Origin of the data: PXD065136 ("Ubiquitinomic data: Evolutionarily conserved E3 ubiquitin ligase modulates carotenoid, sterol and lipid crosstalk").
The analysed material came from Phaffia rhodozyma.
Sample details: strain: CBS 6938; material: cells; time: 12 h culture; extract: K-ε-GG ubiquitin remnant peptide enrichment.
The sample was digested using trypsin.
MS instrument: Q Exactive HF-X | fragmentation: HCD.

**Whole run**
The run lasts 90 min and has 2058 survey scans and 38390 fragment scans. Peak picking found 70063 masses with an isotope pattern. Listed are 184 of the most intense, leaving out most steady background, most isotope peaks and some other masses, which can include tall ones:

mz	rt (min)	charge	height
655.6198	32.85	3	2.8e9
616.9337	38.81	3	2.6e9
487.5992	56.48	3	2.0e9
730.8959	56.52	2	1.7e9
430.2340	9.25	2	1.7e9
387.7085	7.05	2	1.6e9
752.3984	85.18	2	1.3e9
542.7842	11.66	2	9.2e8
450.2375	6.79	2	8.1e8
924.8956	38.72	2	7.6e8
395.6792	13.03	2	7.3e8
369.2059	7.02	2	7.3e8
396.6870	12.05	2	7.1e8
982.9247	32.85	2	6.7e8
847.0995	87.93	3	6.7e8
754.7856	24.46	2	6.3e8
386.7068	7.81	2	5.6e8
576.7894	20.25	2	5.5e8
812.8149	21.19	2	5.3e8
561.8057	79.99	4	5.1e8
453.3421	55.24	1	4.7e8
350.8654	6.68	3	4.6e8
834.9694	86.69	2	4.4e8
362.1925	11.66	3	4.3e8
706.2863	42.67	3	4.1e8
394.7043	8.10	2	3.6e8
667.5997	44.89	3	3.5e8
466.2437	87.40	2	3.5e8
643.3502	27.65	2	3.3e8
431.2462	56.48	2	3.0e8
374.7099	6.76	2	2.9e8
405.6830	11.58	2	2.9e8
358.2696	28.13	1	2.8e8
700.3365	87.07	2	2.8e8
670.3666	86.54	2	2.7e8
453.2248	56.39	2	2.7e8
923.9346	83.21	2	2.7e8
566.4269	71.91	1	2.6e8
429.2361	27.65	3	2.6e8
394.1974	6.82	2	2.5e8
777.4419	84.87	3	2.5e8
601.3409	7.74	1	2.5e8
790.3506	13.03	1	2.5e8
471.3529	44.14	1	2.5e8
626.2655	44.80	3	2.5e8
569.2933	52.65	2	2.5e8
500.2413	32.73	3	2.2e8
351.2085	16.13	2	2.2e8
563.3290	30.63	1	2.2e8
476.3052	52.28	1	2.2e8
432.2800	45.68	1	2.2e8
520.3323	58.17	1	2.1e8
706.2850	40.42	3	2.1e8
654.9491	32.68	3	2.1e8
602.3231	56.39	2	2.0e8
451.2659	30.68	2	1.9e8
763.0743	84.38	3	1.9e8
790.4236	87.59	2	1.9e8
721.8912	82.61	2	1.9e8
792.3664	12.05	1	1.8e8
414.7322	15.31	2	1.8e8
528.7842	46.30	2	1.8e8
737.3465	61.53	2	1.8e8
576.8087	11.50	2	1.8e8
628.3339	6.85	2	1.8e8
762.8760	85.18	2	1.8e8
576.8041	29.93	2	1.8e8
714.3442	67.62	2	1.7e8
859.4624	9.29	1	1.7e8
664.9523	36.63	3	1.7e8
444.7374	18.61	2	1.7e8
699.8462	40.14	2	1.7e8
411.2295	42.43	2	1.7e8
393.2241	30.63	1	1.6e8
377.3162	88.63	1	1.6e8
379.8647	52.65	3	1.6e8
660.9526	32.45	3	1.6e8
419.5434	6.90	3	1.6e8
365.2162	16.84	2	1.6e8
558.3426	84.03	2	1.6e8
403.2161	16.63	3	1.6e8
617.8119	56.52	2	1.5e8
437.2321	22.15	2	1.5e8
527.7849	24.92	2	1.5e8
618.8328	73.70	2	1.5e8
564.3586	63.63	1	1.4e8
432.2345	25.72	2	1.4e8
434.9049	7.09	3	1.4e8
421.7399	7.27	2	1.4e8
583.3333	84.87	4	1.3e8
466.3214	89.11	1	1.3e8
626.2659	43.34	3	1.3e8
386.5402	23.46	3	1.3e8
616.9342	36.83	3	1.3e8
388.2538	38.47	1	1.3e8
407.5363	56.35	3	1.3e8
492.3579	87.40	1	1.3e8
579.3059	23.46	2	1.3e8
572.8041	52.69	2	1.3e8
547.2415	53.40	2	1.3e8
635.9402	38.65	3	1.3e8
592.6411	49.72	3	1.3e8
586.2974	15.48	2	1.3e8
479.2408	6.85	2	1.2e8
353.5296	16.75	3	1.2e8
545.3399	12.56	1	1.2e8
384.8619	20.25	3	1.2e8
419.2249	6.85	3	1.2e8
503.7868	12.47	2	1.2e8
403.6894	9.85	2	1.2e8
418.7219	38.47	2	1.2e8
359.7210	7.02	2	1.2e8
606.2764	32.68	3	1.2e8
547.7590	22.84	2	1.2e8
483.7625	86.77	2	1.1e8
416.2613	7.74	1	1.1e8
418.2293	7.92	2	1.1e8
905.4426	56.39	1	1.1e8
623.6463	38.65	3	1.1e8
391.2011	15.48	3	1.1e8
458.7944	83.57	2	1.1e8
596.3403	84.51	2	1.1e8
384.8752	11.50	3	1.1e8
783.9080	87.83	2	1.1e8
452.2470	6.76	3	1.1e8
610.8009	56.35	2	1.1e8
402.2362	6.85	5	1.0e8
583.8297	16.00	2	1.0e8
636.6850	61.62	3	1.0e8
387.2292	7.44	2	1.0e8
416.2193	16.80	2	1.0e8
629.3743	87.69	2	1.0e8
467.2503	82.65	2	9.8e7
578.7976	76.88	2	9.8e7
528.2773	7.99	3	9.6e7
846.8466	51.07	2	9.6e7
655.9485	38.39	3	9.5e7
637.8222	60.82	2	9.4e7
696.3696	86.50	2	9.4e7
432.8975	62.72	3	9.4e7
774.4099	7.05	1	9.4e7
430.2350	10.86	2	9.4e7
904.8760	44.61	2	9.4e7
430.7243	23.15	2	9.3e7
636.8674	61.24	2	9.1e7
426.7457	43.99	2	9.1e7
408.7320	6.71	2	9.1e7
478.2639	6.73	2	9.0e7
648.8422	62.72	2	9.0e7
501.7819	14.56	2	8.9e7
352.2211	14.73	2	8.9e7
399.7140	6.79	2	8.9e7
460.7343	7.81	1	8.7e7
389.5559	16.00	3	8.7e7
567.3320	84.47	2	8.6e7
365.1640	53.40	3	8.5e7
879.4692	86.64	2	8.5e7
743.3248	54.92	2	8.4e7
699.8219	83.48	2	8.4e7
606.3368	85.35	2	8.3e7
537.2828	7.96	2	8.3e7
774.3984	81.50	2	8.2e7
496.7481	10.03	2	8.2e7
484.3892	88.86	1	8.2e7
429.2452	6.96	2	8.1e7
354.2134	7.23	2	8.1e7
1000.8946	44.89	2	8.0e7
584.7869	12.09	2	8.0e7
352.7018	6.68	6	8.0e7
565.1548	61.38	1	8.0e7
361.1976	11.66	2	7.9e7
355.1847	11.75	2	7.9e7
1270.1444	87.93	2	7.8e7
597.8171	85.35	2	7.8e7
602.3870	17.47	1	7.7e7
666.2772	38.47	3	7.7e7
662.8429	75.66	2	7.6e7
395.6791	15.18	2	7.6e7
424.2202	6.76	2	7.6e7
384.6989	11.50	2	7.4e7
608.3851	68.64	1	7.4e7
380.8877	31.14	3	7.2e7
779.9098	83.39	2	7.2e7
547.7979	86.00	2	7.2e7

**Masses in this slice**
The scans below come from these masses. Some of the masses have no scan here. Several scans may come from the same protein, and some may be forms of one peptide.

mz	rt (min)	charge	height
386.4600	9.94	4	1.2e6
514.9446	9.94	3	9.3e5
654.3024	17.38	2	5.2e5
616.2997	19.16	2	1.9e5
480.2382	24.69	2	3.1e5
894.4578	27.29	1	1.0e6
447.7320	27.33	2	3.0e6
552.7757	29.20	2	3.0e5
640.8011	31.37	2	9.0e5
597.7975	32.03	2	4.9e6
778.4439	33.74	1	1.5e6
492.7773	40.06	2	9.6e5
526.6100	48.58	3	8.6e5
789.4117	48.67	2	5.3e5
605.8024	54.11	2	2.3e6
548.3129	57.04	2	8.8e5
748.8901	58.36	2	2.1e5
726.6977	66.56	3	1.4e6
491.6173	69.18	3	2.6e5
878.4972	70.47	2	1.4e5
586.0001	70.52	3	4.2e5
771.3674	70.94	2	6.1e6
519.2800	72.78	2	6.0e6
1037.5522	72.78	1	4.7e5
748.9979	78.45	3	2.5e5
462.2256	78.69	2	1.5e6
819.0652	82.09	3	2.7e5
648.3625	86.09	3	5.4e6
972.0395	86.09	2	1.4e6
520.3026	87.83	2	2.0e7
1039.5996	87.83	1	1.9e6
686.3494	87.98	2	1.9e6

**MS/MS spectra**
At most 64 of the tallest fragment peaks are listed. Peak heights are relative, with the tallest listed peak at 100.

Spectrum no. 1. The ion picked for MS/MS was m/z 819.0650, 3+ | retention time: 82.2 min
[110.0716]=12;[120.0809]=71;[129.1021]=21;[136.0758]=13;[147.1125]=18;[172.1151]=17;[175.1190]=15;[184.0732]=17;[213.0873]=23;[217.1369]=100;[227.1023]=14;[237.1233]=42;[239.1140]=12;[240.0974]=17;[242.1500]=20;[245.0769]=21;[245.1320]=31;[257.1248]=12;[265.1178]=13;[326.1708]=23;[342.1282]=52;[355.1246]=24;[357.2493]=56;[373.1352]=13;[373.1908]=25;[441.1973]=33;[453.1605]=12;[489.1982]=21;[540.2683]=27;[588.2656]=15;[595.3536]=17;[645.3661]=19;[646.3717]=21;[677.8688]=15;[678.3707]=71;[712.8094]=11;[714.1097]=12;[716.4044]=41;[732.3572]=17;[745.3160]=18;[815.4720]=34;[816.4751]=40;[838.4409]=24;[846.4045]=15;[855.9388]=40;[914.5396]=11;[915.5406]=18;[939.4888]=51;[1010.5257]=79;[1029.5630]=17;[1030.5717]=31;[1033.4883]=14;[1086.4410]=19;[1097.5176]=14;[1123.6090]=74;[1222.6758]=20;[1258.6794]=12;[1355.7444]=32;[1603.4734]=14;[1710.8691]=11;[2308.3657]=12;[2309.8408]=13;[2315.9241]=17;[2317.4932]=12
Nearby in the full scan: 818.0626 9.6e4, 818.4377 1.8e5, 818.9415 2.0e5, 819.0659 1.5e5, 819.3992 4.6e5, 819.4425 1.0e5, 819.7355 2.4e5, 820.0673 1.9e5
Hits:
* MLQQDEPEDFVLATNETHPIK: 99%
From: GDP-mannose 4,6-dehydratase (A0A0F7SJ31, Phaffia rhodozyma)
Fragment annotation:
* 110.0716 = imm(H)
* 120.0809 = imm(F)
* 129.1021 = y1-H2O
* 147.1125 = y1
* 217.1369 = a2
* 227.1023 = internal EP
* 239.1140 = internal TH
* 242.1500 = internal LQ
* 245.0769 = internal DE
* 245.1320 = b2
* 257.1248 = internal QQ
* 342.1282 = internal DEP
* 355.1246 = internal QDE-H2O
* 357.2493 = y3
* 373.1352 = internal QDE
* 373.1908 = b3
* 489.1982 = internal PEDF
* 588.2656 = internal PEDFV
* 595.3536 = y5
* 745.3160 = b6
* 838.4409 = y7
* 855.9388 = y15++
* 939.4888 = y8
* 1010.5257 = y9
* 1033.4883 = y18-NH3++
* 1086.4410 = b9
* 1097.5176 = y19-NH3++
* 1123.6090 = y10
* 1222.6758 = y11
* 1710.8691 = y15

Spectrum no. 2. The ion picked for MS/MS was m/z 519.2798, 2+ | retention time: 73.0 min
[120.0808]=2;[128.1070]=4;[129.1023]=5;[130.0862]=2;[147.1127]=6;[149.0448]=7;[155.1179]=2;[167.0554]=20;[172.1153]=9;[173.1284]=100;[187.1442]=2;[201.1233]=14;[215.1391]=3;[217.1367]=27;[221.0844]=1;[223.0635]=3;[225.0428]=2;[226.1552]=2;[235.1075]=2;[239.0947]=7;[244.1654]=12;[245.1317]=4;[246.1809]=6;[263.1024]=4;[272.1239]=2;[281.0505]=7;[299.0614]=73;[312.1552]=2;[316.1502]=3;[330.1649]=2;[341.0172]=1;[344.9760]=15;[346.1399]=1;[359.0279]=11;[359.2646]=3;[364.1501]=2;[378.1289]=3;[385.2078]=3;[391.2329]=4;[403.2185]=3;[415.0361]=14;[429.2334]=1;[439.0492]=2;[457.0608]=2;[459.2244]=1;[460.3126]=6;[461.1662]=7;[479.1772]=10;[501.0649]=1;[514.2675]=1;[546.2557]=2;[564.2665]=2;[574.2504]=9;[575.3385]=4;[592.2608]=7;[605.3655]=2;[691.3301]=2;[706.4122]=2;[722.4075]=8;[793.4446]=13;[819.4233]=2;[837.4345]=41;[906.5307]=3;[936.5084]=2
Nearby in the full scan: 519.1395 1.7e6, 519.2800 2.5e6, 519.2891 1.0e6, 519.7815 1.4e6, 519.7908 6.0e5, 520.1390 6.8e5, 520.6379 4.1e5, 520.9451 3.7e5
Hits:
* TVDFDTLVK: 99%
From: GDP-mannose 4,6-dehydratase (A0A0F7SJ31, Phaffia rhodozyma)
Fragment annotation:
* 120.0808 = imm(F)
* 129.1023 = y1-H2O
* 130.0862 = y1-NH3
* 147.1127 = y1
* 173.1284 = a2
* 201.1233 = b2
* 246.1809 = y2
* 312.1552 = internal DTL-H2O
* 316.1502 = b3
* 330.1649 = internal DTL
* 346.1399 = internal FDT-H2O
* 359.2646 = y3
* 364.1501 = internal FDT
* 378.1289 = internal DFD
* 429.2334 = internal DTLV
* 460.3126 = y4
* 479.1772 = internal DFDT
* 575.3385 = y5
* 722.4075 = y6
* 819.4233 = y7-H2O
* 837.4345 = y7
* 936.5084 = y8

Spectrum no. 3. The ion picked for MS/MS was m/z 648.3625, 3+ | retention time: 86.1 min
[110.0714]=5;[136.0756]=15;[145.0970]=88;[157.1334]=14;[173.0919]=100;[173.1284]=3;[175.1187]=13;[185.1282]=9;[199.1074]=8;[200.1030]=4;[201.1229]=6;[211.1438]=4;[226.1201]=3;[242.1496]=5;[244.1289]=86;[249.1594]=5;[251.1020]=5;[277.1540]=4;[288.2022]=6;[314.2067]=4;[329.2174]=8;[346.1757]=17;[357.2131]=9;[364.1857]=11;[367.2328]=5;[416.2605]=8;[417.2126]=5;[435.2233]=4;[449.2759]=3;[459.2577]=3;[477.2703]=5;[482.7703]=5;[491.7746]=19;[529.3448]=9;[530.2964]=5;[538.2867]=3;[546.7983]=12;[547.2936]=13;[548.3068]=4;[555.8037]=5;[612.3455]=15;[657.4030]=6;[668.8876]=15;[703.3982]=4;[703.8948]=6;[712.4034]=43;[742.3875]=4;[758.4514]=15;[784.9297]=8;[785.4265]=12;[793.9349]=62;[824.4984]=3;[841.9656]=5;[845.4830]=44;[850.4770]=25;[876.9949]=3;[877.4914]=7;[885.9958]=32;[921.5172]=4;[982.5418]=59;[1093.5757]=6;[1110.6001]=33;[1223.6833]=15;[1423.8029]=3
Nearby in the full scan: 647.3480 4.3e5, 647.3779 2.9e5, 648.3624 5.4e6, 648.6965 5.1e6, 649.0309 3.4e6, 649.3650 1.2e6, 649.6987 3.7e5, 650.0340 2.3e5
Hits:
* TAALYSLLQHSTQLQIR: 99%
From: RNA-binding protein VTS1 (A0A0F7STQ6, Phaffia rhodozyma)
Fragment annotation:
* 110.0714 = imm(H)
* 136.0756 = imm(Y)
* 145.0970 = a2
* 157.1334 = internal AL-CO
* 173.0919 = b2
* 173.1284 = internal SL-CO
* 175.1187 = y1
* 185.1282 = internal AL
* 201.1229 = internal SL
* 226.1201 = b3-H2O
* 242.1496 = internal LQ
* 244.1289 = b3
* 249.1594 = internal LY-CO
* 251.1020 = internal YS
* 277.1540 = internal LY
* 288.2022 = y2
* 314.2067 = internal SLL
* 329.2174 = a4
* 346.1757 = internal LYS-H2O
* 357.2131 = b4
* 364.1857 = internal LYS
* 416.2605 = y3
* 435.2233 = internal ALYS
* 477.2703 = internal LYSL
* 482.7703 = y8-H2O++
* 491.7746 = y8++
* 529.3448 = y4
* 546.7983 = y9-H2O++
* 547.2936 = y9-NH3++
* 555.8037 = y9++
* 612.3455 = y10++
* 657.4030 = y5
* 668.8876 = y11++
* 703.3982 = y12-H2O++
* 703.8948 = y12-NH3++
* 712.4034 = y12++
* 758.4514 = y6
* 784.9297 = y13-H2O++
* 785.4265 = y13-NH3++
* 793.9349 = y13++
* 841.9656 = y14-NH3++
* 845.4830 = y7
* 850.4770 = y14++
* 876.9949 = y15-H2O++
* 885.9958 = y15++
* 921.5172 = y16++
* 982.5418 = y8
* 1093.5757 = y9-NH3
* 1110.6001 = y9
* 1223.6833 = y10
* 1423.8029 = y12

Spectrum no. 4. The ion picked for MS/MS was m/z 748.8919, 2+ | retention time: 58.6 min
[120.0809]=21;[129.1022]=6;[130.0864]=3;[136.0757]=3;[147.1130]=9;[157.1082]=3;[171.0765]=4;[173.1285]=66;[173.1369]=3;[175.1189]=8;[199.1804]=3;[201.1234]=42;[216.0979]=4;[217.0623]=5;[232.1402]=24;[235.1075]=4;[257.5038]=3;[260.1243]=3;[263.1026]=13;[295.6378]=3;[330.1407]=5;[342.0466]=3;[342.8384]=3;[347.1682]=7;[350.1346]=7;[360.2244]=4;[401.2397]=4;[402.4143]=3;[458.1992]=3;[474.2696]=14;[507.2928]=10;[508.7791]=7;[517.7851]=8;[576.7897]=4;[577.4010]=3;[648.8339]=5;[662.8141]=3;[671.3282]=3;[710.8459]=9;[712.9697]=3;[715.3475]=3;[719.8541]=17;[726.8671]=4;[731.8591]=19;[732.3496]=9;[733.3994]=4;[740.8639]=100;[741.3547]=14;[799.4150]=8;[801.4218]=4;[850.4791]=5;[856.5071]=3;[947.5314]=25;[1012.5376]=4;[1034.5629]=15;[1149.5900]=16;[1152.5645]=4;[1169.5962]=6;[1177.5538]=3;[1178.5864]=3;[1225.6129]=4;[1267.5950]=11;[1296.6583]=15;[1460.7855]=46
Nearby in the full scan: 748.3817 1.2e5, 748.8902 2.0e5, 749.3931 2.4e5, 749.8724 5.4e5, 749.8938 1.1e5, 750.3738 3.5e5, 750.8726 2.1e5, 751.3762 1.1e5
Hits:
* TVFDSPTK[GG]FNVK: 99%
From: Eukaryotic translation initiation factor 4E (A0A0F7SI21, Phaffia rhodozyma)
Fragment annotation:
* 120.0809 = imm(F)
* 129.1022 = y1-H2O
* 130.0864 = y1-NH3
* 147.1130 = y1
* 173.1285 = a2
* 201.1234 = b2
* 350.1346 = internal FDS
* 360.2244 = y3
* 474.2696 = y7++
* 507.2928 = y4
* 508.7791 = y8-H2O++
* 517.7851 = y8++
* 648.8339 = y10++
* 801.4218 = internal PTK[GG]FNV
* 850.4791 = y6
* 947.5314 = y7
* 1034.5629 = y8
* 1149.5900 = y9
* 1296.6583 = y10

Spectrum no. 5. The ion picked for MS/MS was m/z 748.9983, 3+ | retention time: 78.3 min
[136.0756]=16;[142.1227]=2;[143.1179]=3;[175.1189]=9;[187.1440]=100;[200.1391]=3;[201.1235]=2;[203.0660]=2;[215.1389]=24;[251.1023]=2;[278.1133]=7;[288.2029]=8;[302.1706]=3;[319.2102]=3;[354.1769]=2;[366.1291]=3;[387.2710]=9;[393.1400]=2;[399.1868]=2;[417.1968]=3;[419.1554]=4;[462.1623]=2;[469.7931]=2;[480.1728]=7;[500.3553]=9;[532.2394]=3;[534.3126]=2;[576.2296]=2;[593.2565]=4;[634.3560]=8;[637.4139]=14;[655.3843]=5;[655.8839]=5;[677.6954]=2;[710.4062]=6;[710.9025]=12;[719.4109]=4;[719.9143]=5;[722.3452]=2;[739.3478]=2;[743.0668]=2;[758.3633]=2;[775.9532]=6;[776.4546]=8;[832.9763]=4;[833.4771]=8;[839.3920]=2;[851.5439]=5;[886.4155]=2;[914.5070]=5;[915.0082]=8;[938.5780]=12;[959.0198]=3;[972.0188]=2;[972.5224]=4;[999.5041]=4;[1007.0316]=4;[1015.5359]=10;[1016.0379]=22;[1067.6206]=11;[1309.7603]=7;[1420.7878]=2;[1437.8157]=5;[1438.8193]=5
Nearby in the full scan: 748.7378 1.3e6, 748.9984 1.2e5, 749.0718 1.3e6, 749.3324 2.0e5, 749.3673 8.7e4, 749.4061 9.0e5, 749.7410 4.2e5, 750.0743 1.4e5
Hits:
* ESYGMYAC[Carbamidomethyl]NGILFNHESPR: 90%
From: GDP-mannose 4,6-dehydratase (A0A0F7SJ31, Phaffia rhodozyma)
Fragment annotation:
* 136.0756 = imm(Y)
* 175.1189 = y1
* 419.1554 = b4-H2O
* 722.3452 = y12++
* 739.3478 = y6
* 839.3920 = y14++
* 886.4155 = y7
* 999.5041 = y8

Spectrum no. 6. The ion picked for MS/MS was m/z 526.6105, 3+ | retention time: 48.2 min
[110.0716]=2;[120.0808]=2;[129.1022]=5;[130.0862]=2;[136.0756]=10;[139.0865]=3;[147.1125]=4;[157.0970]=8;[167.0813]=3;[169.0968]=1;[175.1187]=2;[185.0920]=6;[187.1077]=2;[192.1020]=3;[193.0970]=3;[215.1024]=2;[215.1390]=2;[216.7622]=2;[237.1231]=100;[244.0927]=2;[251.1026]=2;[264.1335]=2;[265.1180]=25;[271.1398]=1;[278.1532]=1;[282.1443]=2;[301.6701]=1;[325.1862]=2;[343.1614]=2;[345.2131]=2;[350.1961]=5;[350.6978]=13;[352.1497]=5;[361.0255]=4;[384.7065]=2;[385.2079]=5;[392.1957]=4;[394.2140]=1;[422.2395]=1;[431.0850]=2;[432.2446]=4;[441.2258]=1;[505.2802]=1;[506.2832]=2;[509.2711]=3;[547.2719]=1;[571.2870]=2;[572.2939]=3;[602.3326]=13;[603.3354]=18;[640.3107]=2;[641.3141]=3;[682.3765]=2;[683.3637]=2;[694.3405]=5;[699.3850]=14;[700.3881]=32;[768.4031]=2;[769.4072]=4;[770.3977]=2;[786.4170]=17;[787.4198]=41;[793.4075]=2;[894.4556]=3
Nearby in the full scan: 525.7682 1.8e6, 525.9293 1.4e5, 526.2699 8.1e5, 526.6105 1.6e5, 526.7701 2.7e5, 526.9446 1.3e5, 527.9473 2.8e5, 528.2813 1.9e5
Hits:
* VDGAVK[GG]TVFDSPTK: 90%
From: Eukaryotic translation initiation factor 4E (A0A0F7SI21, Phaffia rhodozyma)
Fragment annotation:
* 120.0808 = imm(F)
* 129.1022 = y1-H2O
* 130.0862 = y1-NH3
* 147.1125 = y1
* 187.1077 = a2
* 215.1024 = b2
* 343.1614 = b4
* 345.2131 = y3
* 432.2446 = y4
* 547.2719 = y5
* 694.3405 = y6
* 793.4075 = y7
* 894.4556 = y8
Probable second peptide in the scan: TYSPPLNMK, 2+, precursor 525.77. Ions: b2 265.1180, y2 278.1532, b3 352.1497, y3 392.1957, y4 505.2802, y5 602.3326, y6 699.3850, y7 786.4170

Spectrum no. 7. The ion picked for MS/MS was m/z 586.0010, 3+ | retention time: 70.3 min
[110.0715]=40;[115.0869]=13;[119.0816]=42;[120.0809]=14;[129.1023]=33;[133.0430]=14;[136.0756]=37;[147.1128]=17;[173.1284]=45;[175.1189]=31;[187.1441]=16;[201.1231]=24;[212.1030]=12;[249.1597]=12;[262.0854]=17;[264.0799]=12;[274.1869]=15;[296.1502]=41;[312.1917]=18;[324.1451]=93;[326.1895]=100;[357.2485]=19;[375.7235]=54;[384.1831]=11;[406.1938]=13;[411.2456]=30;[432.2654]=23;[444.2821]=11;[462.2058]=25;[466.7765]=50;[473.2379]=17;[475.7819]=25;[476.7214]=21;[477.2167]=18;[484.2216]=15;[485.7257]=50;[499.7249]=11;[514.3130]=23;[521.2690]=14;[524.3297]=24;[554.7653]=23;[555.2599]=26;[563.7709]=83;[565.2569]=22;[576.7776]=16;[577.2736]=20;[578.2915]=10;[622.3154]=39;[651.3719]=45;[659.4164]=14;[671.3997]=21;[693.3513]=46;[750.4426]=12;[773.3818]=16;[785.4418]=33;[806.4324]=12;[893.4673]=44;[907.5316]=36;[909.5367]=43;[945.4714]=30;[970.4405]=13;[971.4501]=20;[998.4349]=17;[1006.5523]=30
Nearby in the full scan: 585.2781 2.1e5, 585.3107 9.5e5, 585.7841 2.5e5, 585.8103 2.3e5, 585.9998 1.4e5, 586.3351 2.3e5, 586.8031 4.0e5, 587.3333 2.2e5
Hits:
* RPFLHVLSLATSTSAR: 99%
From: acyl-CoA oxidase (A0A0F7ST84, Phaffia rhodozyma)
Fragment annotation:
* 110.0715 = imm(H)
* 120.0809 = imm(F)
* 175.1189 = y1
* 326.1895 = b5++
* 375.7235 = b6++
* 432.2654 = b7++
* 466.7765 = b8-H2O++
* 475.7819 = b8++
* 514.3130 = b4
* 521.2690 = y5
* 622.3154 = y6
* 651.3719 = b5
* 693.3513 = y7
* 750.4426 = b6
* 806.4324 = y8
* 893.4673 = y9
* 1006.5523 = y10

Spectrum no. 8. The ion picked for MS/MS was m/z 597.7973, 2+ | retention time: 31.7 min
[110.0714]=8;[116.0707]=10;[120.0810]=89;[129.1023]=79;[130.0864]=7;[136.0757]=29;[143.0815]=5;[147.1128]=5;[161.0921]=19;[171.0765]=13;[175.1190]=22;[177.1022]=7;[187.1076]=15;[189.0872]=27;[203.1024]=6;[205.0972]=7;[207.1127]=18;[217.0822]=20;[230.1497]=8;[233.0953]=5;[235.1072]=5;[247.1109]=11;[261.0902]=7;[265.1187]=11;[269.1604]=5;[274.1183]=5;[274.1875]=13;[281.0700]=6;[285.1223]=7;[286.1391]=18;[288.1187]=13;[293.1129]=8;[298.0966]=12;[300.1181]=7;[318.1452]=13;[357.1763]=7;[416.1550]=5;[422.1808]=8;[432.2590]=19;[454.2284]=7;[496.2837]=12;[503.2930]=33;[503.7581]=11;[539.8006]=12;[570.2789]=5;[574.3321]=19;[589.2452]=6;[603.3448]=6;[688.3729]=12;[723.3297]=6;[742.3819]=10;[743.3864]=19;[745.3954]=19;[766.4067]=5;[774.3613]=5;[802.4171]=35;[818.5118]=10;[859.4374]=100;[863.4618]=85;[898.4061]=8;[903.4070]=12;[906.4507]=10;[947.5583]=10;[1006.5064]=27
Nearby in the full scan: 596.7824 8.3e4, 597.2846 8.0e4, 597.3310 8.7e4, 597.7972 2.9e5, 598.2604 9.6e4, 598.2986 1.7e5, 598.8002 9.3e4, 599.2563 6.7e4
Hits:
* TSFGGGNAASAVR: 99%
From: RNA-binding protein VTS1 (A0A0F7STQ6, Phaffia rhodozyma)
Fragment annotation:
* 120.0810 = imm(F)
* 143.0815 = internal AA
* 161.0921 = a2
* 171.0765 = b2-H2O
* 175.1190 = y1
* 177.1022 = internal FG-CO
* 189.0872 = b2
* 205.0972 = internal FG
* 207.1127 = internal SF-CO
* 235.1072 = internal SF
* 274.1875 = y2
* 318.1452 = b3-H2O
* 432.2590 = y4
* 503.2930 = y5
* 503.7581 = y11++
* 574.3321 = y6
* 688.3729 = y7
* 745.3954 = y8
* 802.4171 = y9
* 859.4374 = y10
* 1006.5064 = y11

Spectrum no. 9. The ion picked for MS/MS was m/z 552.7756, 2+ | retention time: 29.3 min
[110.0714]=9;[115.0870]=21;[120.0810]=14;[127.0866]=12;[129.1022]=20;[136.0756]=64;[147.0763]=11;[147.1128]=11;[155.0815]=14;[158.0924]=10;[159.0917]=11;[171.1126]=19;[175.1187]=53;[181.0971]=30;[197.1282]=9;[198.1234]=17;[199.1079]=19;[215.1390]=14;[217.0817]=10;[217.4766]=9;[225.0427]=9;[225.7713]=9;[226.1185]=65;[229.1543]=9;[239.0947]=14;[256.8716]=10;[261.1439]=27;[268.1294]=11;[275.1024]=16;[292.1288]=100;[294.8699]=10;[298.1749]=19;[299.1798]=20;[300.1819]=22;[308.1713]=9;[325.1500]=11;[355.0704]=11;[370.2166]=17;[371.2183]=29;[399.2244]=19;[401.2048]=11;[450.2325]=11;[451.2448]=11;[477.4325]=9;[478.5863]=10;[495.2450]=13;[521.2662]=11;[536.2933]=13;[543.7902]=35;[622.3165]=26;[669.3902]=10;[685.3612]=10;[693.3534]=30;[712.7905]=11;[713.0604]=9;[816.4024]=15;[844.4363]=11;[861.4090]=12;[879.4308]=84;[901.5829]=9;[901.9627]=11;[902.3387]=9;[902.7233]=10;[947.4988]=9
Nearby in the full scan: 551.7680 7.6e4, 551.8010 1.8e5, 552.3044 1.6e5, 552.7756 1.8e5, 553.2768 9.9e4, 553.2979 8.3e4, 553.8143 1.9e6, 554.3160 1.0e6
Hits:
* PQWATASTSR: 99%
From: acyl-CoA oxidase (A0A0F7ST84, Phaffia rhodozyma)
Fragment annotation:
* 158.0924 = y1-NH3
* 159.0917 = imm(W)
* 175.1187 = y1
* 198.1234 = a2
* 226.1185 = b2
* 450.2325 = y4
* 495.2450 = y9-H2O++
* 521.2662 = y5
* 622.3165 = y6
* 693.3534 = y7
* 879.4308 = y8

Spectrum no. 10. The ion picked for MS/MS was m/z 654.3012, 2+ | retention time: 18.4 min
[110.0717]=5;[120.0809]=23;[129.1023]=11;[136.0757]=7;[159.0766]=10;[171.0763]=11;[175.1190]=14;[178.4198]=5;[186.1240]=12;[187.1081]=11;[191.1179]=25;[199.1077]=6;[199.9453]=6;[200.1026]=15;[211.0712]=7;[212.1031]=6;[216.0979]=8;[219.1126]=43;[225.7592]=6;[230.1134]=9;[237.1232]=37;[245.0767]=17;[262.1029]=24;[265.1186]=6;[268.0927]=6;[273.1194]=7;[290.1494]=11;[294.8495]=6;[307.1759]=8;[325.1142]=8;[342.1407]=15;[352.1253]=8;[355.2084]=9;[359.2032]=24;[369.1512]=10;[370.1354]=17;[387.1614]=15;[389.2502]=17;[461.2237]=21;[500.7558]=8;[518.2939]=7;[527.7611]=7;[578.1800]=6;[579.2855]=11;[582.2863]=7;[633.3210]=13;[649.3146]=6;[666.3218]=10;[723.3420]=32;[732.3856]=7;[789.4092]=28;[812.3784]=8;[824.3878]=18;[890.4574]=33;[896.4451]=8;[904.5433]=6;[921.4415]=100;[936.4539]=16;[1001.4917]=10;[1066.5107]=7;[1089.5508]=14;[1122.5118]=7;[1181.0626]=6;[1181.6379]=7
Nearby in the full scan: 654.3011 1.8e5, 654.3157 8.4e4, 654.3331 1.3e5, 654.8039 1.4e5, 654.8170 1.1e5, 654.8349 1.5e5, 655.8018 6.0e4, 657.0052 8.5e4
Hits:
* TGGGNPTGSGYPSR: 99%
From: RNA-binding protein VTS1 (A0A0F7STQ6, Phaffia rhodozyma)
Fragment annotation:
* 136.0757 = imm(Y)
* 159.0766 = b2
* 175.1190 = y1
* 216.0979 = b3
* 273.1194 = b4
* 359.2032 = y3
* 369.1512 = b5-H2O
* 370.1354 = b5-NH3
* 387.1614 = b5
* 461.2237 = y9++
* 579.2855 = y5
* 666.3218 = y6
* 723.3420 = y7
* 824.3878 = y8
* 921.4415 = y9

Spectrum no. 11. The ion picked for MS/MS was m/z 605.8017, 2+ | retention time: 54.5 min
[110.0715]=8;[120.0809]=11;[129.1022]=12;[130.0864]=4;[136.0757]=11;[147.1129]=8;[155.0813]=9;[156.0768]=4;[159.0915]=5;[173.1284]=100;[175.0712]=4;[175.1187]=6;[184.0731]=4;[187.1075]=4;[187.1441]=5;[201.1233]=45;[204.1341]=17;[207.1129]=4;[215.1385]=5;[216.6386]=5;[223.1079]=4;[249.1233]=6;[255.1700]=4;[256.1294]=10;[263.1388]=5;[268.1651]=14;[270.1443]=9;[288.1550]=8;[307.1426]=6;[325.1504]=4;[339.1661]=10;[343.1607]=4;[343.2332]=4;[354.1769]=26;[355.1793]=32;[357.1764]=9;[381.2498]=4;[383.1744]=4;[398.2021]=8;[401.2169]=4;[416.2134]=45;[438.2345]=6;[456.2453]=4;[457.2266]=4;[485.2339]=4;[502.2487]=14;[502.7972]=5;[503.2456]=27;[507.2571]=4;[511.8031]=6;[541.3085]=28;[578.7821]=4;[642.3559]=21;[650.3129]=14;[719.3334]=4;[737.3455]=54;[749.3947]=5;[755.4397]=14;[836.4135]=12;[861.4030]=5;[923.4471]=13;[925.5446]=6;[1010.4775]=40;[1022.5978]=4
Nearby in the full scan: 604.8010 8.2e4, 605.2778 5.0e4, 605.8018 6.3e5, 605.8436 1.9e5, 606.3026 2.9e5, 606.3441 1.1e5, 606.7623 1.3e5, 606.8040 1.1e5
Hits:
* SLSSVSFSPDGK: 99%
From: acyl-CoA oxidase (A0A0F7ST84, Phaffia rhodozyma)
Fragment annotation:
* 120.0809 = imm(F)
* 129.1022 = y1-H2O
* 130.0864 = y1-NH3
* 147.1129 = y1
* 173.1284 = a2
* 175.0712 = internal SS
* 187.1075 = y2-NH3
* 201.1233 = b2
* 204.1341 = y2
* 270.1443 = b3-H2O
* 288.1550 = b3
* 357.1764 = b4-H2O
* 398.2021 = y4-H2O
* 416.2134 = y4
* 456.2453 = b5-H2O
* 485.2339 = y5-H2O
* 503.2456 = y5
* 650.3129 = y6
* 719.3334 = y7-H2O
* 737.3455 = y7
* 836.4135 = y8
* 923.4471 = y9
* 1010.4775 = y10
Probable second peptide in the scan: TSPGLLTPPTAR, 2+, precursor 605.84. Ions: y1 175.1187, b4 343.1607, y5 541.3085, y6 642.3559, y7 755.4397, y9 925.5446, y10 1022.5978

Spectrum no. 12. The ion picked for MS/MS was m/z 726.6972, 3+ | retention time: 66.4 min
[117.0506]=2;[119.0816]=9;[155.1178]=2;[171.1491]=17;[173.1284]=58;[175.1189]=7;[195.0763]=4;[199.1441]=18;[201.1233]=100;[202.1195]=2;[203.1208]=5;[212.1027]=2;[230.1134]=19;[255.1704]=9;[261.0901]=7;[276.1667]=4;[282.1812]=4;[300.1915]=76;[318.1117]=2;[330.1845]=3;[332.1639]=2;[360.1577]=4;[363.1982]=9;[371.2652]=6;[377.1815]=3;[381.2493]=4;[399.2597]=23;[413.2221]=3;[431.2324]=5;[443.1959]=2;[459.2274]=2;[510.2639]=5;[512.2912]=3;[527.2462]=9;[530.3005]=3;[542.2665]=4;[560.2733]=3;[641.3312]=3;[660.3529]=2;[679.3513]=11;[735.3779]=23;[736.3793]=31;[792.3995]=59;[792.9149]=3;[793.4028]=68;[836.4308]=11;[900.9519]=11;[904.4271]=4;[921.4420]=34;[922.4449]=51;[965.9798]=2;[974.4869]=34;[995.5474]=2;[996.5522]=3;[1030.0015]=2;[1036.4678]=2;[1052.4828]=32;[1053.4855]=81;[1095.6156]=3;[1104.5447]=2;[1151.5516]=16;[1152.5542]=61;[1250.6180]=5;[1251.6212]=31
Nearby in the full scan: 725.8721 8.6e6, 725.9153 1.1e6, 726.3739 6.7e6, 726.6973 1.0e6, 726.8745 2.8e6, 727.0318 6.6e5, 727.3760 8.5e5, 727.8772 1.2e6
Hits:
* TQFESLNPRPQWATASTSR picked at isotope +1: 99%
From: acyl-CoA oxidase (A0A0F7ST84, Phaffia rhodozyma)
Fragment annotation:
* 175.1189 = y1
* 202.1195 = a2
* 212.1027 = b2-H2O
* 230.1134 = b2
* 360.1577 = b3-NH3
* 363.1982 = y3
* 377.1815 = b3
* 679.3513 = y12++
* 736.3793 = y13++
* 792.9149 = y14++
* 836.4308 = y15++
* 900.9519 = y16++
* 965.9798 = y17-NH3++
* 974.4869 = y17++
* 1030.0015 = y18-NH3++
* 1104.5447 = y10

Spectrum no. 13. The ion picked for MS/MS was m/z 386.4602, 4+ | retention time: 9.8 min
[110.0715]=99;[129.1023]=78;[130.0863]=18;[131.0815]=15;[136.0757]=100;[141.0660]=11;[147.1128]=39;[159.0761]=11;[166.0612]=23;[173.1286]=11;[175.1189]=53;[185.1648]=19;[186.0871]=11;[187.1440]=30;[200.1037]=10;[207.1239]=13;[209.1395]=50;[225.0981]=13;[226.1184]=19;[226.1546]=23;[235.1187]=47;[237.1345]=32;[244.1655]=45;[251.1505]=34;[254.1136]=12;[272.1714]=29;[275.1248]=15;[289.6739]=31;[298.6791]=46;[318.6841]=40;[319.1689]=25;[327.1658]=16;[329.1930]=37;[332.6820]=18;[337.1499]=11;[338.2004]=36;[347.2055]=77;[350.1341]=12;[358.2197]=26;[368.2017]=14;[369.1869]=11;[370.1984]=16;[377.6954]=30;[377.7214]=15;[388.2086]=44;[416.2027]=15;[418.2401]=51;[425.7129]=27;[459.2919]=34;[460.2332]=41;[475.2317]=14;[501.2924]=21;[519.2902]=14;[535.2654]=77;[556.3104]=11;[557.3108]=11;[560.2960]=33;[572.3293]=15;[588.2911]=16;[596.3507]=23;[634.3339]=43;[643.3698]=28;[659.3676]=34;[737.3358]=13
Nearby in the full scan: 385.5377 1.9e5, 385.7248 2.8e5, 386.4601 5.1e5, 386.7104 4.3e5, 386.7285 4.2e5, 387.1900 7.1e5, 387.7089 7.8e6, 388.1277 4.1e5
Hits:
* LHHLYADPHSKPK: 99%
From: GDP-mannose 4,6-dehydratase (A0A0F7SJ31, Phaffia rhodozyma)
Fragment annotation:
* 110.0715 = imm(H)
* 129.1023 = y1-H2O
* 130.0863 = y1-NH3
* 136.0757 = imm(Y)
* 147.1128 = y1
* 226.1546 = y2-H2O
* 244.1655 = y2
* 251.1505 = b2
* 289.6739 = y5-H2O++
* 298.6791 = y5++
* 332.6820 = b5++
* 338.2004 = y6-H2O++
* 347.2055 = y6++
* 350.1341 = internal YAD
* 368.2017 = b6++
* 370.1984 = b3-H2O
* 388.2086 = b3
* 425.7129 = b7++
* 459.2919 = y4
* 501.2924 = b4
* 596.3507 = y5

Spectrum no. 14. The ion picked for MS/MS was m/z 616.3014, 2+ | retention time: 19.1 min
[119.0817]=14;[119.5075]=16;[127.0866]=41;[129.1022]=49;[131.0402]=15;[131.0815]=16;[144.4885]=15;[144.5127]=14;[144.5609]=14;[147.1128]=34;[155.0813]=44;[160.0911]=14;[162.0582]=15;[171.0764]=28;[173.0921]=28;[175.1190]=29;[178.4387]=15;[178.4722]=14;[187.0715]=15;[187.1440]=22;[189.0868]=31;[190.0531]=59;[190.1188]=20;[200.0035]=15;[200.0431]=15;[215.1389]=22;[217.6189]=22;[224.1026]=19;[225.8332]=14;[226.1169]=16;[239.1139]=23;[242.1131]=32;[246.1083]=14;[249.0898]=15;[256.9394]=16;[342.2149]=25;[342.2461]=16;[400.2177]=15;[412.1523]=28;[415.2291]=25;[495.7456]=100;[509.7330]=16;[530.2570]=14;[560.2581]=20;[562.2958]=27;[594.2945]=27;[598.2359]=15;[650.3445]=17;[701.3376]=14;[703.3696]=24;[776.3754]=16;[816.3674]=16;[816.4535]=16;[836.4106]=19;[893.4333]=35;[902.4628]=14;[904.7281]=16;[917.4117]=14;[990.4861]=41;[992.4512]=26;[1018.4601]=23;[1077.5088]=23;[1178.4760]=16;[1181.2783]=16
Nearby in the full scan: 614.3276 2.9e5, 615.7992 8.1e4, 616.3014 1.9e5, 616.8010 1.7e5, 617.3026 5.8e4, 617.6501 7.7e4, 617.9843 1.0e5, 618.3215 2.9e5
Hits:
* GPSPGGESVTSTR: 85%
From: RNA-binding protein VTS1 (A0A0F7STQ6, Phaffia rhodozyma)
Fragment annotation:
* 127.0866 = a2
* 155.0813 = b2
* 175.1190 = y1
* 224.1026 = b3-H2O
* 242.1131 = b3
* 495.7456 = y10++
* 530.2570 = y11-H2O++
* 650.3445 = y6
* 836.4106 = y8
* 893.4333 = y9
* 990.4861 = y10
* 1077.5088 = y11

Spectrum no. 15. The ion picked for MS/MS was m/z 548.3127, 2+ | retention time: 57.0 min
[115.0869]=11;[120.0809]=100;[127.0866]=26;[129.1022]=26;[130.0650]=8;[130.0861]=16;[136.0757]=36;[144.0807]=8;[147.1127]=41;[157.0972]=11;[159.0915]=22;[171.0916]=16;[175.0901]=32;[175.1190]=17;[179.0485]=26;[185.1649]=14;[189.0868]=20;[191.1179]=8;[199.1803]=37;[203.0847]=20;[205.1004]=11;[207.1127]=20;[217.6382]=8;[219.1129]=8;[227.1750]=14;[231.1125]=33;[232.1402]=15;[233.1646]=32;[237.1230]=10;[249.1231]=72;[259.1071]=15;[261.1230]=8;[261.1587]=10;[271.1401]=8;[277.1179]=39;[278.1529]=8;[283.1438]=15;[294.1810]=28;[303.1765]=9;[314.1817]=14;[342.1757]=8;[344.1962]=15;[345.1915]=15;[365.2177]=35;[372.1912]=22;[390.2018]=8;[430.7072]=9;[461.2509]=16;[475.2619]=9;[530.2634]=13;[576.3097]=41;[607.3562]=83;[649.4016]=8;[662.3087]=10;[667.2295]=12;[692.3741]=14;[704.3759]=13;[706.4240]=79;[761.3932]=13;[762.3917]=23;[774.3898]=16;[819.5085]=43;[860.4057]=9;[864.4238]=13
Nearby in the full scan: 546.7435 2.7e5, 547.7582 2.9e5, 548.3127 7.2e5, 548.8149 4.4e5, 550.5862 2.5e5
Hits:
* EFIVK[GG]AFK: 99%
From: GDP-mannose 4,6-dehydratase (A0A0F7SJ31, Phaffia rhodozyma)
Fragment annotation:
* 120.0809 = imm(F)
* 129.1022 = y1-H2O
* 130.0861 = y1-NH3
* 147.1127 = y1
* 191.1179 = internal AF-CO
* 219.1129 = internal AF
* 233.1646 = internal FI-CO
* 249.1231 = a2
* 259.1071 = b2-H2O
* 261.1587 = internal FI
* 277.1179 = b2
* 294.1810 = y2
* 314.1817 = internal K[GG]A
* 365.2177 = y3
* 372.1912 = b3-H2O
* 390.2018 = b3
* 461.2509 = internal K[GG]AF
* 475.2619 = b7++
* 607.3562 = y4
* 706.4240 = y5
* 819.5085 = y6

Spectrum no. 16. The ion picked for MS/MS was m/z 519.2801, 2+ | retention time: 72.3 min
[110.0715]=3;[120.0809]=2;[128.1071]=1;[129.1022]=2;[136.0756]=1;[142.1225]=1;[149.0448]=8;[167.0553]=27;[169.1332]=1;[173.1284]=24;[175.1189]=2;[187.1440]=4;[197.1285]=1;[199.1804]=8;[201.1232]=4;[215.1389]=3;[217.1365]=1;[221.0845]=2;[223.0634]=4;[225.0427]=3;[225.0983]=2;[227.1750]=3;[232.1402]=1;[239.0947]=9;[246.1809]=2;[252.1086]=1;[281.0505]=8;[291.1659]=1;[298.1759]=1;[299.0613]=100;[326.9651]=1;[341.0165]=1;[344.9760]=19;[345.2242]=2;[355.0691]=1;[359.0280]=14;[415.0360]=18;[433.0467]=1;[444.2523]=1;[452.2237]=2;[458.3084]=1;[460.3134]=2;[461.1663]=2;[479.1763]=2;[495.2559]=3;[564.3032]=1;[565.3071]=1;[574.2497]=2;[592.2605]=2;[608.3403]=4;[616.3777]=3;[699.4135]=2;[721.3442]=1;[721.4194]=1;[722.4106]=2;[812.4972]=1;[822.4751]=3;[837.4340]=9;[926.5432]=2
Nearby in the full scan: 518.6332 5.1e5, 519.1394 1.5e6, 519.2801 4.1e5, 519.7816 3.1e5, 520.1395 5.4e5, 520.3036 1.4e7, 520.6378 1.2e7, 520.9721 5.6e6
The same precursor as scan 2. Recurring here: scan 2's b2, y2, y4, y6 and y7.
Hits:
* TVDFDTLVK: 90%
From: GDP-mannose 4,6-dehydratase (A0A0F7SJ31, Phaffia rhodozyma)
Fragment annotation:
* 120.0809 = imm(F)
* 129.1022 = y1-H2O
* 173.1284 = a2
* 201.1232 = b2
* 246.1809 = y2
* 460.3134 = y4
* 722.4106 = y6
* 837.4340 = y7
Probable second peptide in the scan: LTTIIGFGSK, 2+, precursor 518.81. Ions: b2 215.1389, y3 291.1659, y5 495.2559, y6 608.3403, y7 721.4194, y8 822.4751

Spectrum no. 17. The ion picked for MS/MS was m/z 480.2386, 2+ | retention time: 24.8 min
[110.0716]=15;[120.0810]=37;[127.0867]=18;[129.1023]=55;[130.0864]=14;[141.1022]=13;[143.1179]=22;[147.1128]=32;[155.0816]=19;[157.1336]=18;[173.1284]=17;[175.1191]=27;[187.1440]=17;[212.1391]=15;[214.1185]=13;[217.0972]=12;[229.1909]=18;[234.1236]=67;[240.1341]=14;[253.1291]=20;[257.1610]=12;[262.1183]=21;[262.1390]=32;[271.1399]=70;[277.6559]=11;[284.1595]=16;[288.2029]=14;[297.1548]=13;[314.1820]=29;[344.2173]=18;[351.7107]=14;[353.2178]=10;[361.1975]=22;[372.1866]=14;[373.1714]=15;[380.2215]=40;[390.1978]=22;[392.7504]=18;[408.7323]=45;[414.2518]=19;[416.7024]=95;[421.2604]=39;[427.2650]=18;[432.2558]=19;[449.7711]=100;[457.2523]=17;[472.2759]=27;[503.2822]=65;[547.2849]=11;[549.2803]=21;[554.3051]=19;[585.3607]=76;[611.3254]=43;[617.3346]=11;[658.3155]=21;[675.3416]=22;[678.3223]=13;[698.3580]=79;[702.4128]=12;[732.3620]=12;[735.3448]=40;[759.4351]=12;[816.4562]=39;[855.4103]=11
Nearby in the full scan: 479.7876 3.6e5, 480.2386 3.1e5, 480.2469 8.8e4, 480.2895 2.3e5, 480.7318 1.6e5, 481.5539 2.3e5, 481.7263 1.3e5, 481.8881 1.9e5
Hits:
* NFSGPPGAGR: 99%
From: RNA-binding protein VTS1 (A0A0F7STQ6, Phaffia rhodozyma)
Fragment annotation:
* 120.0810 = imm(F)
* 175.1191 = y1
* 234.1236 = a2
* 262.1183 = b2
* 277.6559 = y6++
* 457.2523 = y5
* 554.3051 = y6
* 611.3254 = y7
* 698.3580 = y8

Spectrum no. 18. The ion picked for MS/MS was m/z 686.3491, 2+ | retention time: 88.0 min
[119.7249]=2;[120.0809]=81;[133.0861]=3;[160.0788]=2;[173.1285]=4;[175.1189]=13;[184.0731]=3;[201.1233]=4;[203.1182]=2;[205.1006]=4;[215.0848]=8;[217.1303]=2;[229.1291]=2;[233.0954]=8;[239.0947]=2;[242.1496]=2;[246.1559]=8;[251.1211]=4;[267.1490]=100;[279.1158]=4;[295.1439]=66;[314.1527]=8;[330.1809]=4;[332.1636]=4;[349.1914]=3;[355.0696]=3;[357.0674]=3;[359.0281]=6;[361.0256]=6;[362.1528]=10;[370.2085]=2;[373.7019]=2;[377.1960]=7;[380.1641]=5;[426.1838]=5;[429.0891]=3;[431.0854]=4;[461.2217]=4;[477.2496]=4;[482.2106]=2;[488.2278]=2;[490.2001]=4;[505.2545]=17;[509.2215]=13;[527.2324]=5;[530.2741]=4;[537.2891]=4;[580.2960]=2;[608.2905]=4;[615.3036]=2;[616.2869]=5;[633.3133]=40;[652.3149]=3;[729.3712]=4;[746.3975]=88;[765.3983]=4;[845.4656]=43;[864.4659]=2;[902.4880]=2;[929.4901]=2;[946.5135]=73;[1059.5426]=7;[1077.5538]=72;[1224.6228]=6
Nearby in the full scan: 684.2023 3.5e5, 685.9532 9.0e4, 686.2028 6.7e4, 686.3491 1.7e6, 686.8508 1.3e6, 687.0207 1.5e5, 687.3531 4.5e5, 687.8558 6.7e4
Hits:
* FFMTVLQQMAR: 99%
From: RNA-binding protein VTS1 (A0A0F7STQ6, Phaffia rhodozyma)
Fragment annotation:
* 120.0809 = imm(F)
* 173.1285 = internal TV-CO
* 175.1189 = y1
* 201.1233 = internal TV
* 205.1006 = internal MT-CO
* 215.0848 = internal MT-H2O
* 229.1291 = y2-NH3
* 233.0954 = internal MT
* 242.1496 = internal LQ
* 246.1559 = y2
* 251.1211 = internal FM-CO
* 267.1490 = a2
* 279.1158 = internal FM
* 295.1439 = b2
* 314.1527 = internal MTV-H2O
* 332.1636 = internal MTV
* 362.1528 = internal FMT-H2O
* 370.2085 = internal LQQ
* 373.7019 = y6++
* 377.1960 = y3
* 380.1641 = internal FMT
* 426.1838 = b3
* 488.2278 = y4-NH3
* 505.2545 = y4
* 509.2215 = b4-H2O
* 527.2324 = b4
* 530.2741 = y9-H2O++
* 608.2905 = b5-H2O
* 616.2869 = y5-NH3
* 633.3133 = y5
* 729.3712 = y6-NH3
* 746.3975 = y6
* 845.4656 = y7
* 929.4901 = y8-NH3
* 946.5135 = y8
* 1059.5426 = y9-H2O
* 1077.5538 = y9
* 1224.6228 = y10

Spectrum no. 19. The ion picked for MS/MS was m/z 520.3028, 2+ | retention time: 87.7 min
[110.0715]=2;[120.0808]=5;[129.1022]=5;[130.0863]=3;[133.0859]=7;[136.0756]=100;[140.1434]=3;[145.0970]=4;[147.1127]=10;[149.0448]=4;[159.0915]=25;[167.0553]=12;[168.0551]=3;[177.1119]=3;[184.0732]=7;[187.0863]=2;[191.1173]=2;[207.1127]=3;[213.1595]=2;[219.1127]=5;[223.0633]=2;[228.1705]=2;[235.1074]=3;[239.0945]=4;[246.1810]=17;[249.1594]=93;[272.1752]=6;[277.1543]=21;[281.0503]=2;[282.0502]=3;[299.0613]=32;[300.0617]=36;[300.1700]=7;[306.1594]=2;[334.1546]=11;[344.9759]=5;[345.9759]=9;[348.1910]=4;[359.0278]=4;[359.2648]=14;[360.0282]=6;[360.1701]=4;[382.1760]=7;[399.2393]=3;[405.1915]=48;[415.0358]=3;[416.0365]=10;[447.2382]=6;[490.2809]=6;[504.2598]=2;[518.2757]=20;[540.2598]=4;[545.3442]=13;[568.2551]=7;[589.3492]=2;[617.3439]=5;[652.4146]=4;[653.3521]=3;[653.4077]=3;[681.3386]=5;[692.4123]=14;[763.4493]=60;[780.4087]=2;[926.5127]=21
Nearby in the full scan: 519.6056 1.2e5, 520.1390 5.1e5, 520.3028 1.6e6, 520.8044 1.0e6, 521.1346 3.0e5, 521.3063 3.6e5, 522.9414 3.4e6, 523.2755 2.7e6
Hits:
* LYAFWIVK: 99%
From: GDP-mannose 4,6-dehydratase (A0A0F7SJ31, Phaffia rhodozyma)
Fragment annotation:
* 120.0808 = imm(F)
* 129.1022 = y1-H2O
* 130.0863 = y1-NH3
* 136.0756 = imm(Y)
* 147.1127 = y1
* 159.0915 = imm(W)
* 191.1173 = internal AF-CO
* 207.1127 = internal YA-CO
* 213.1595 = internal IV
* 219.1127 = internal AF
* 228.1705 = y2-H2O
* 235.1074 = internal YA
* 246.1810 = y2
* 249.1594 = a2
* 272.1752 = internal WI-CO
* 277.1543 = b2
* 300.1700 = internal WI
* 306.1594 = internal FW-CO
* 334.1546 = internal FW
* 348.1910 = b3
* 359.2648 = y3
* 382.1760 = internal YAF
* 399.2393 = internal WIV
* 405.1915 = internal AFW
* 447.2382 = internal FWI
* 518.2757 = internal AFWI
* 545.3442 = y4
* 568.2551 = internal YAFW
* 681.3386 = b5
* 692.4123 = y5
* 763.4493 = y6
* 926.5127 = y7

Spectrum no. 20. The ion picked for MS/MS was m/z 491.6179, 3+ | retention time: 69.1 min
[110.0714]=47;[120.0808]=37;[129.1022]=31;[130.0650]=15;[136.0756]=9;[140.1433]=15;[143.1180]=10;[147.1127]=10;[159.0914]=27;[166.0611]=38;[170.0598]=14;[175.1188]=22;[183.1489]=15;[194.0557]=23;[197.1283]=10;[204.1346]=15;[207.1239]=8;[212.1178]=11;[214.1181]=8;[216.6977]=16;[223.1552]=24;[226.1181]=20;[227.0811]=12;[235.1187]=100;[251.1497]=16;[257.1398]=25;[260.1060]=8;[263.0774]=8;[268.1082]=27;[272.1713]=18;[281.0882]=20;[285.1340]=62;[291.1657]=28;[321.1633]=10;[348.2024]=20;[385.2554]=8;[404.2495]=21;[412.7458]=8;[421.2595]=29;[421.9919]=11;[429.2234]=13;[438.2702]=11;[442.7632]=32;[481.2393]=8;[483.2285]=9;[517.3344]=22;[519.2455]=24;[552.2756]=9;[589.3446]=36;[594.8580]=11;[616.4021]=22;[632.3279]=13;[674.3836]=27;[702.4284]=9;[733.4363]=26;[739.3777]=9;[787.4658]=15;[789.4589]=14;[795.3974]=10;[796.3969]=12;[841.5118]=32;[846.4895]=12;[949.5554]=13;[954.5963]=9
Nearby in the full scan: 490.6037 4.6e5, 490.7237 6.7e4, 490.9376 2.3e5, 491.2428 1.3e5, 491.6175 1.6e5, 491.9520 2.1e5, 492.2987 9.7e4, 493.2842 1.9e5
Hits:
* FHPHLPQVLLSGK: 99%
From: acyl-CoA oxidase (A0A0F7ST84, Phaffia rhodozyma)
Fragment annotation:
* 110.0714 = imm(H)
* 120.0808 = imm(F)
* 129.1022 = y1-H2O
* 147.1127 = y1
* 204.1346 = y2
* 257.1398 = a2
* 285.1340 = b2
* 291.1657 = y3
* 348.2024 = internal PHL
* 404.2495 = y4
* 412.7458 = y8-NH3++
* 421.2595 = y8++
* 429.2234 = b7++
* 438.2702 = internal LPQV
* 517.3344 = y5
* 519.2455 = b4
* 594.8580 = y11++
* 616.4021 = y6
* 632.3279 = b5
* 841.5118 = y8
* 954.5963 = y9

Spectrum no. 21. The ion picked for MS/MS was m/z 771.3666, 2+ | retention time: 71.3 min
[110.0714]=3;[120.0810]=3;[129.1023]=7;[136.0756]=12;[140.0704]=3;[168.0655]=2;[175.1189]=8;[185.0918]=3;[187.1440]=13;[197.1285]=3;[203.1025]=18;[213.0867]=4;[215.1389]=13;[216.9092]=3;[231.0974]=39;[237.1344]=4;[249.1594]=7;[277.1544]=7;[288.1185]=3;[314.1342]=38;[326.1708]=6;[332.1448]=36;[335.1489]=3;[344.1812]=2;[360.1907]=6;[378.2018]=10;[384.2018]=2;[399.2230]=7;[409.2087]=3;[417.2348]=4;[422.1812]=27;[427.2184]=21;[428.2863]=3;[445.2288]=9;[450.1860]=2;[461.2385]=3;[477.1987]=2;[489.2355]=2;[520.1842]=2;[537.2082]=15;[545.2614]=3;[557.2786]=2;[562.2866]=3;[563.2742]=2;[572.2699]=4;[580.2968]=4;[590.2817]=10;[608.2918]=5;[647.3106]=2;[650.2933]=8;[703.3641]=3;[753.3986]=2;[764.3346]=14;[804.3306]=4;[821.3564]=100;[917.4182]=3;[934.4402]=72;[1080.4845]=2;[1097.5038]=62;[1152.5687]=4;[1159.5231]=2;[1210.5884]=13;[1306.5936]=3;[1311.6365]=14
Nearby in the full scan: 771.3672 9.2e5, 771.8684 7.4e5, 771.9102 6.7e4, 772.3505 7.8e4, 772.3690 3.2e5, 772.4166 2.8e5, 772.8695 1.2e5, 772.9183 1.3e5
Hits:
* TETLYLGNIDSC[Carbamidomethyl]R: 99%
From: GDP-mannose 4,6-dehydratase (A0A0F7SJ31, Phaffia rhodozyma)
Fragment annotation:
* 136.0756 = imm(Y)
* 175.1189 = y1
* 187.1440 = internal TL-CO
* 197.1285 = internal TL-H2O
* 203.1025 = a2
* 213.0867 = b2-H2O
* 215.1389 = internal TL
* 231.0974 = b2
* 249.1594 = internal LY-CO
* 277.1544 = internal LY
* 314.1342 = b3-H2O
* 326.1708 = internal ETL-H2O
* 332.1448 = b3
* 335.1489 = y2
* 344.1812 = internal ETL
* 360.1907 = internal TLY-H2O
* 378.2018 = internal TLY
* 417.2348 = a4
* 422.1812 = y3
* 427.2184 = b4-H2O
* 445.2288 = b4
* 520.1842 = y4-NH3
* 537.2082 = y4
* 580.2968 = a5
* 590.2817 = b5-H2O
* 608.2918 = b5
* 647.3106 = y11-H2O++
* 650.2933 = y5
* 703.3641 = b6-H2O
* 764.3346 = y6
* 804.3306 = y7-NH3
* 821.3564 = y7
* 917.4182 = y8-NH3
* 934.4402 = y8
* 1080.4845 = y9-NH3
* 1097.5038 = y9
* 1210.5884 = y10
* 1311.6365 = y11

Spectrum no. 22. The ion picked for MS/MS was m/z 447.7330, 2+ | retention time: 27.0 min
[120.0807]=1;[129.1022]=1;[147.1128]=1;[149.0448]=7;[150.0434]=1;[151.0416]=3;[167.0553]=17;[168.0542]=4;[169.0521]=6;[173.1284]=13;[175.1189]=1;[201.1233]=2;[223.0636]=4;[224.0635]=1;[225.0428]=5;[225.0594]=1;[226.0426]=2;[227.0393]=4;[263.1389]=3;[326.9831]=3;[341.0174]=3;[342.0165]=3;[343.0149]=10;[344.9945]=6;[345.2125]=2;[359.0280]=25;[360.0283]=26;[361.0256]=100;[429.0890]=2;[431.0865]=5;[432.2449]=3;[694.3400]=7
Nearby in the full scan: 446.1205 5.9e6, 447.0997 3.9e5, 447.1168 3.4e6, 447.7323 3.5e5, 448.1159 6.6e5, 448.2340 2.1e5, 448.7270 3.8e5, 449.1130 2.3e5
Against scan 4, this peptide measures about 602.32 Da lighter. The peaks in common include that scan's b2 and y1. Moved by the same mass: that scan's y7 to 345.2125 (y3 here), y8 to 432.2449 (y4 here), y10 to 694.3400 (y6 here).
Hits:
* TVFDSPTK: 90%
From: Eukaryotic translation initiation factor 4E (A0A0F7SI21, Phaffia rhodozyma)
Fragment annotation:
* 120.0807 = imm(F)
* 129.1022 = y1-H2O
* 147.1128 = y1
* 173.1284 = a2
* 201.1233 = b2
* 345.2125 = y3
* 432.2449 = y4
* 694.3400 = y6

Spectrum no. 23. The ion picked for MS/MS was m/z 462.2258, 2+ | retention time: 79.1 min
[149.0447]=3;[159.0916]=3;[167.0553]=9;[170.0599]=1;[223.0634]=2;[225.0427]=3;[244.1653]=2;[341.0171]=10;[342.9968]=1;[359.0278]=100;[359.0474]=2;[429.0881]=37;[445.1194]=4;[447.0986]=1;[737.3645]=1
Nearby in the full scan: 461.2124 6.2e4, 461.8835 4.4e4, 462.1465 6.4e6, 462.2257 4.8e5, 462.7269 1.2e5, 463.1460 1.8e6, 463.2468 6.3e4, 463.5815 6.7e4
Hits:
* WSFQMPK: 90%
From: Eukaryotic translation initiation factor 4E (A0A0F7SI21, Phaffia rhodozyma)
Fragment annotation:
* 159.0916 = imm(W)
* 244.1653 = y2
* 737.3645 = y6

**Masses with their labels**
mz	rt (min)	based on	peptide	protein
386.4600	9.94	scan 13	LHHLYADPHSKPK	GDP-mannose 4,6-dehydratase (A0A0F7SJ31)
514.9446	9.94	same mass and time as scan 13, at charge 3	LHHLYADPHSKPK	GDP-mannose 4,6-dehydratase (A0A0F7SJ31)
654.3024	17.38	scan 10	TGGGNPTGSGYPSR	RNA-binding protein VTS1 (A0A0F7STQ6)
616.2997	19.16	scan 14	GPSPGGESVTSTR	RNA-binding protein VTS1 (A0A0F7STQ6)
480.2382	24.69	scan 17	NFSGPPGAGR	RNA-binding protein VTS1 (A0A0F7STQ6)
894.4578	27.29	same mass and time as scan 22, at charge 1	TVFDSPTK	Eukaryotic translation initiation factor 4E (A0A0F7SI21)
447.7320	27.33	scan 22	TVFDSPTK	Eukaryotic translation initiation factor 4E (A0A0F7SI21)
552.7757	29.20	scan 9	PQWATASTSR	acyl-CoA oxidase (A0A0F7ST84)
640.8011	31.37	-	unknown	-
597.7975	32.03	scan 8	TSFGGGNAASAVR	RNA-binding protein VTS1 (A0A0F7STQ6)
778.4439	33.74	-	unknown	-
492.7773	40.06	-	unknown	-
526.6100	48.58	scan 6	VDGAVK[GG]TVFDSPTK	Eukaryotic translation initiation factor 4E (A0A0F7SI21)
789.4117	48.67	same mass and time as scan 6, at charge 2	VDGAVK[GG]TVFDSPTK	Eukaryotic translation initiation factor 4E (A0A0F7SI21)
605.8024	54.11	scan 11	SLSSVSFSPDGK	acyl-CoA oxidase (A0A0F7ST84)
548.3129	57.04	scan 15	EFIVK[GG]AFK	GDP-mannose 4,6-dehydratase (A0A0F7SJ31)
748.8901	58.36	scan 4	TVFDSPTK[GG]FNVK	Eukaryotic translation initiation factor 4E (A0A0F7SI21)
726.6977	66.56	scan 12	TQFESLNPRPQWATASTSR picked at isotope +1	acyl-CoA oxidase (A0A0F7ST84)
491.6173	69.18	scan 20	FHPHLPQVLLSGK	acyl-CoA oxidase (A0A0F7ST84)
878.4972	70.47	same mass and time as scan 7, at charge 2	RPFLHVLSLATSTSAR	acyl-CoA oxidase (A0A0F7ST84)
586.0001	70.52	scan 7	RPFLHVLSLATSTSAR	acyl-CoA oxidase (A0A0F7ST84)
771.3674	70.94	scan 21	TETLYLGNIDSC[Carbamidomethyl]R	GDP-mannose 4,6-dehydratase (A0A0F7SJ31)
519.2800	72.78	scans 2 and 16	TVDFDTLVK	GDP-mannose 4,6-dehydratase (A0A0F7SJ31)
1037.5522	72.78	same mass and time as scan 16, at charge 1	TVDFDTLVK	GDP-mannose 4,6-dehydratase (A0A0F7SJ31)
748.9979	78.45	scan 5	ESYGMYAC[Carbamidomethyl]NGILFNHESPR	GDP-mannose 4,6-dehydratase (A0A0F7SJ31)
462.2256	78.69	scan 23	WSFQMPK	Eukaryotic translation initiation factor 4E (A0A0F7SI21)
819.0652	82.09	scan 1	MLQQDEPEDFVLATNETHPIK	GDP-mannose 4,6-dehydratase (A0A0F7SJ31)
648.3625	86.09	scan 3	TAALYSLLQHSTQLQIR	RNA-binding protein VTS1 (A0A0F7STQ6)
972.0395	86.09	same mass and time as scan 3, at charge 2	TAALYSLLQHSTQLQIR	RNA-binding protein VTS1 (A0A0F7STQ6)
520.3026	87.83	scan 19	LYAFWIVK	GDP-mannose 4,6-dehydratase (A0A0F7SJ31)
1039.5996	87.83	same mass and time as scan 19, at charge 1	LYAFWIVK	GDP-mannose 4,6-dehydratase (A0A0F7SJ31)
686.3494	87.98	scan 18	FFMTVLQQMAR	RNA-binding protein VTS1 (A0A0F7STQ6)

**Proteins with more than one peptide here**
- Scans 1, 2, 5, 13, 15, 16, 19 and 21: 7 peptides of GDP-mannose 4,6-dehydratase (A0A0F7SJ31, Phaffia rhodozyma). These scans cover residues 71-83, 188-195, 199-217, 239-251, 266-294 and 352-360 of its 378 residues.
- Scans 3, 8, 10, 14, 17 and 18: 6 peptides of RNA-binding protein VTS1 (A0A0F7STQ6, Phaffia rhodozyma). These scans cover residues 80-89, 173-200, 233-245, 321-333 and 441-454 of its 828 residues.
- Scans 4, 6, 22 and 23: 4 peptides of Eukaryotic translation initiation factor 4E (A0A0F7SI21, Phaffia rhodozyma). These scans cover residues 57-74 and 171-177 of its 306 residues.
- Scans 7, 9, 11, 12 and 20: 5 peptides of acyl-CoA oxidase (A0A0F7ST84, Phaffia rhodozyma). These scans cover residues 221-239, 341-369 and 384-395 of its 1325 residues.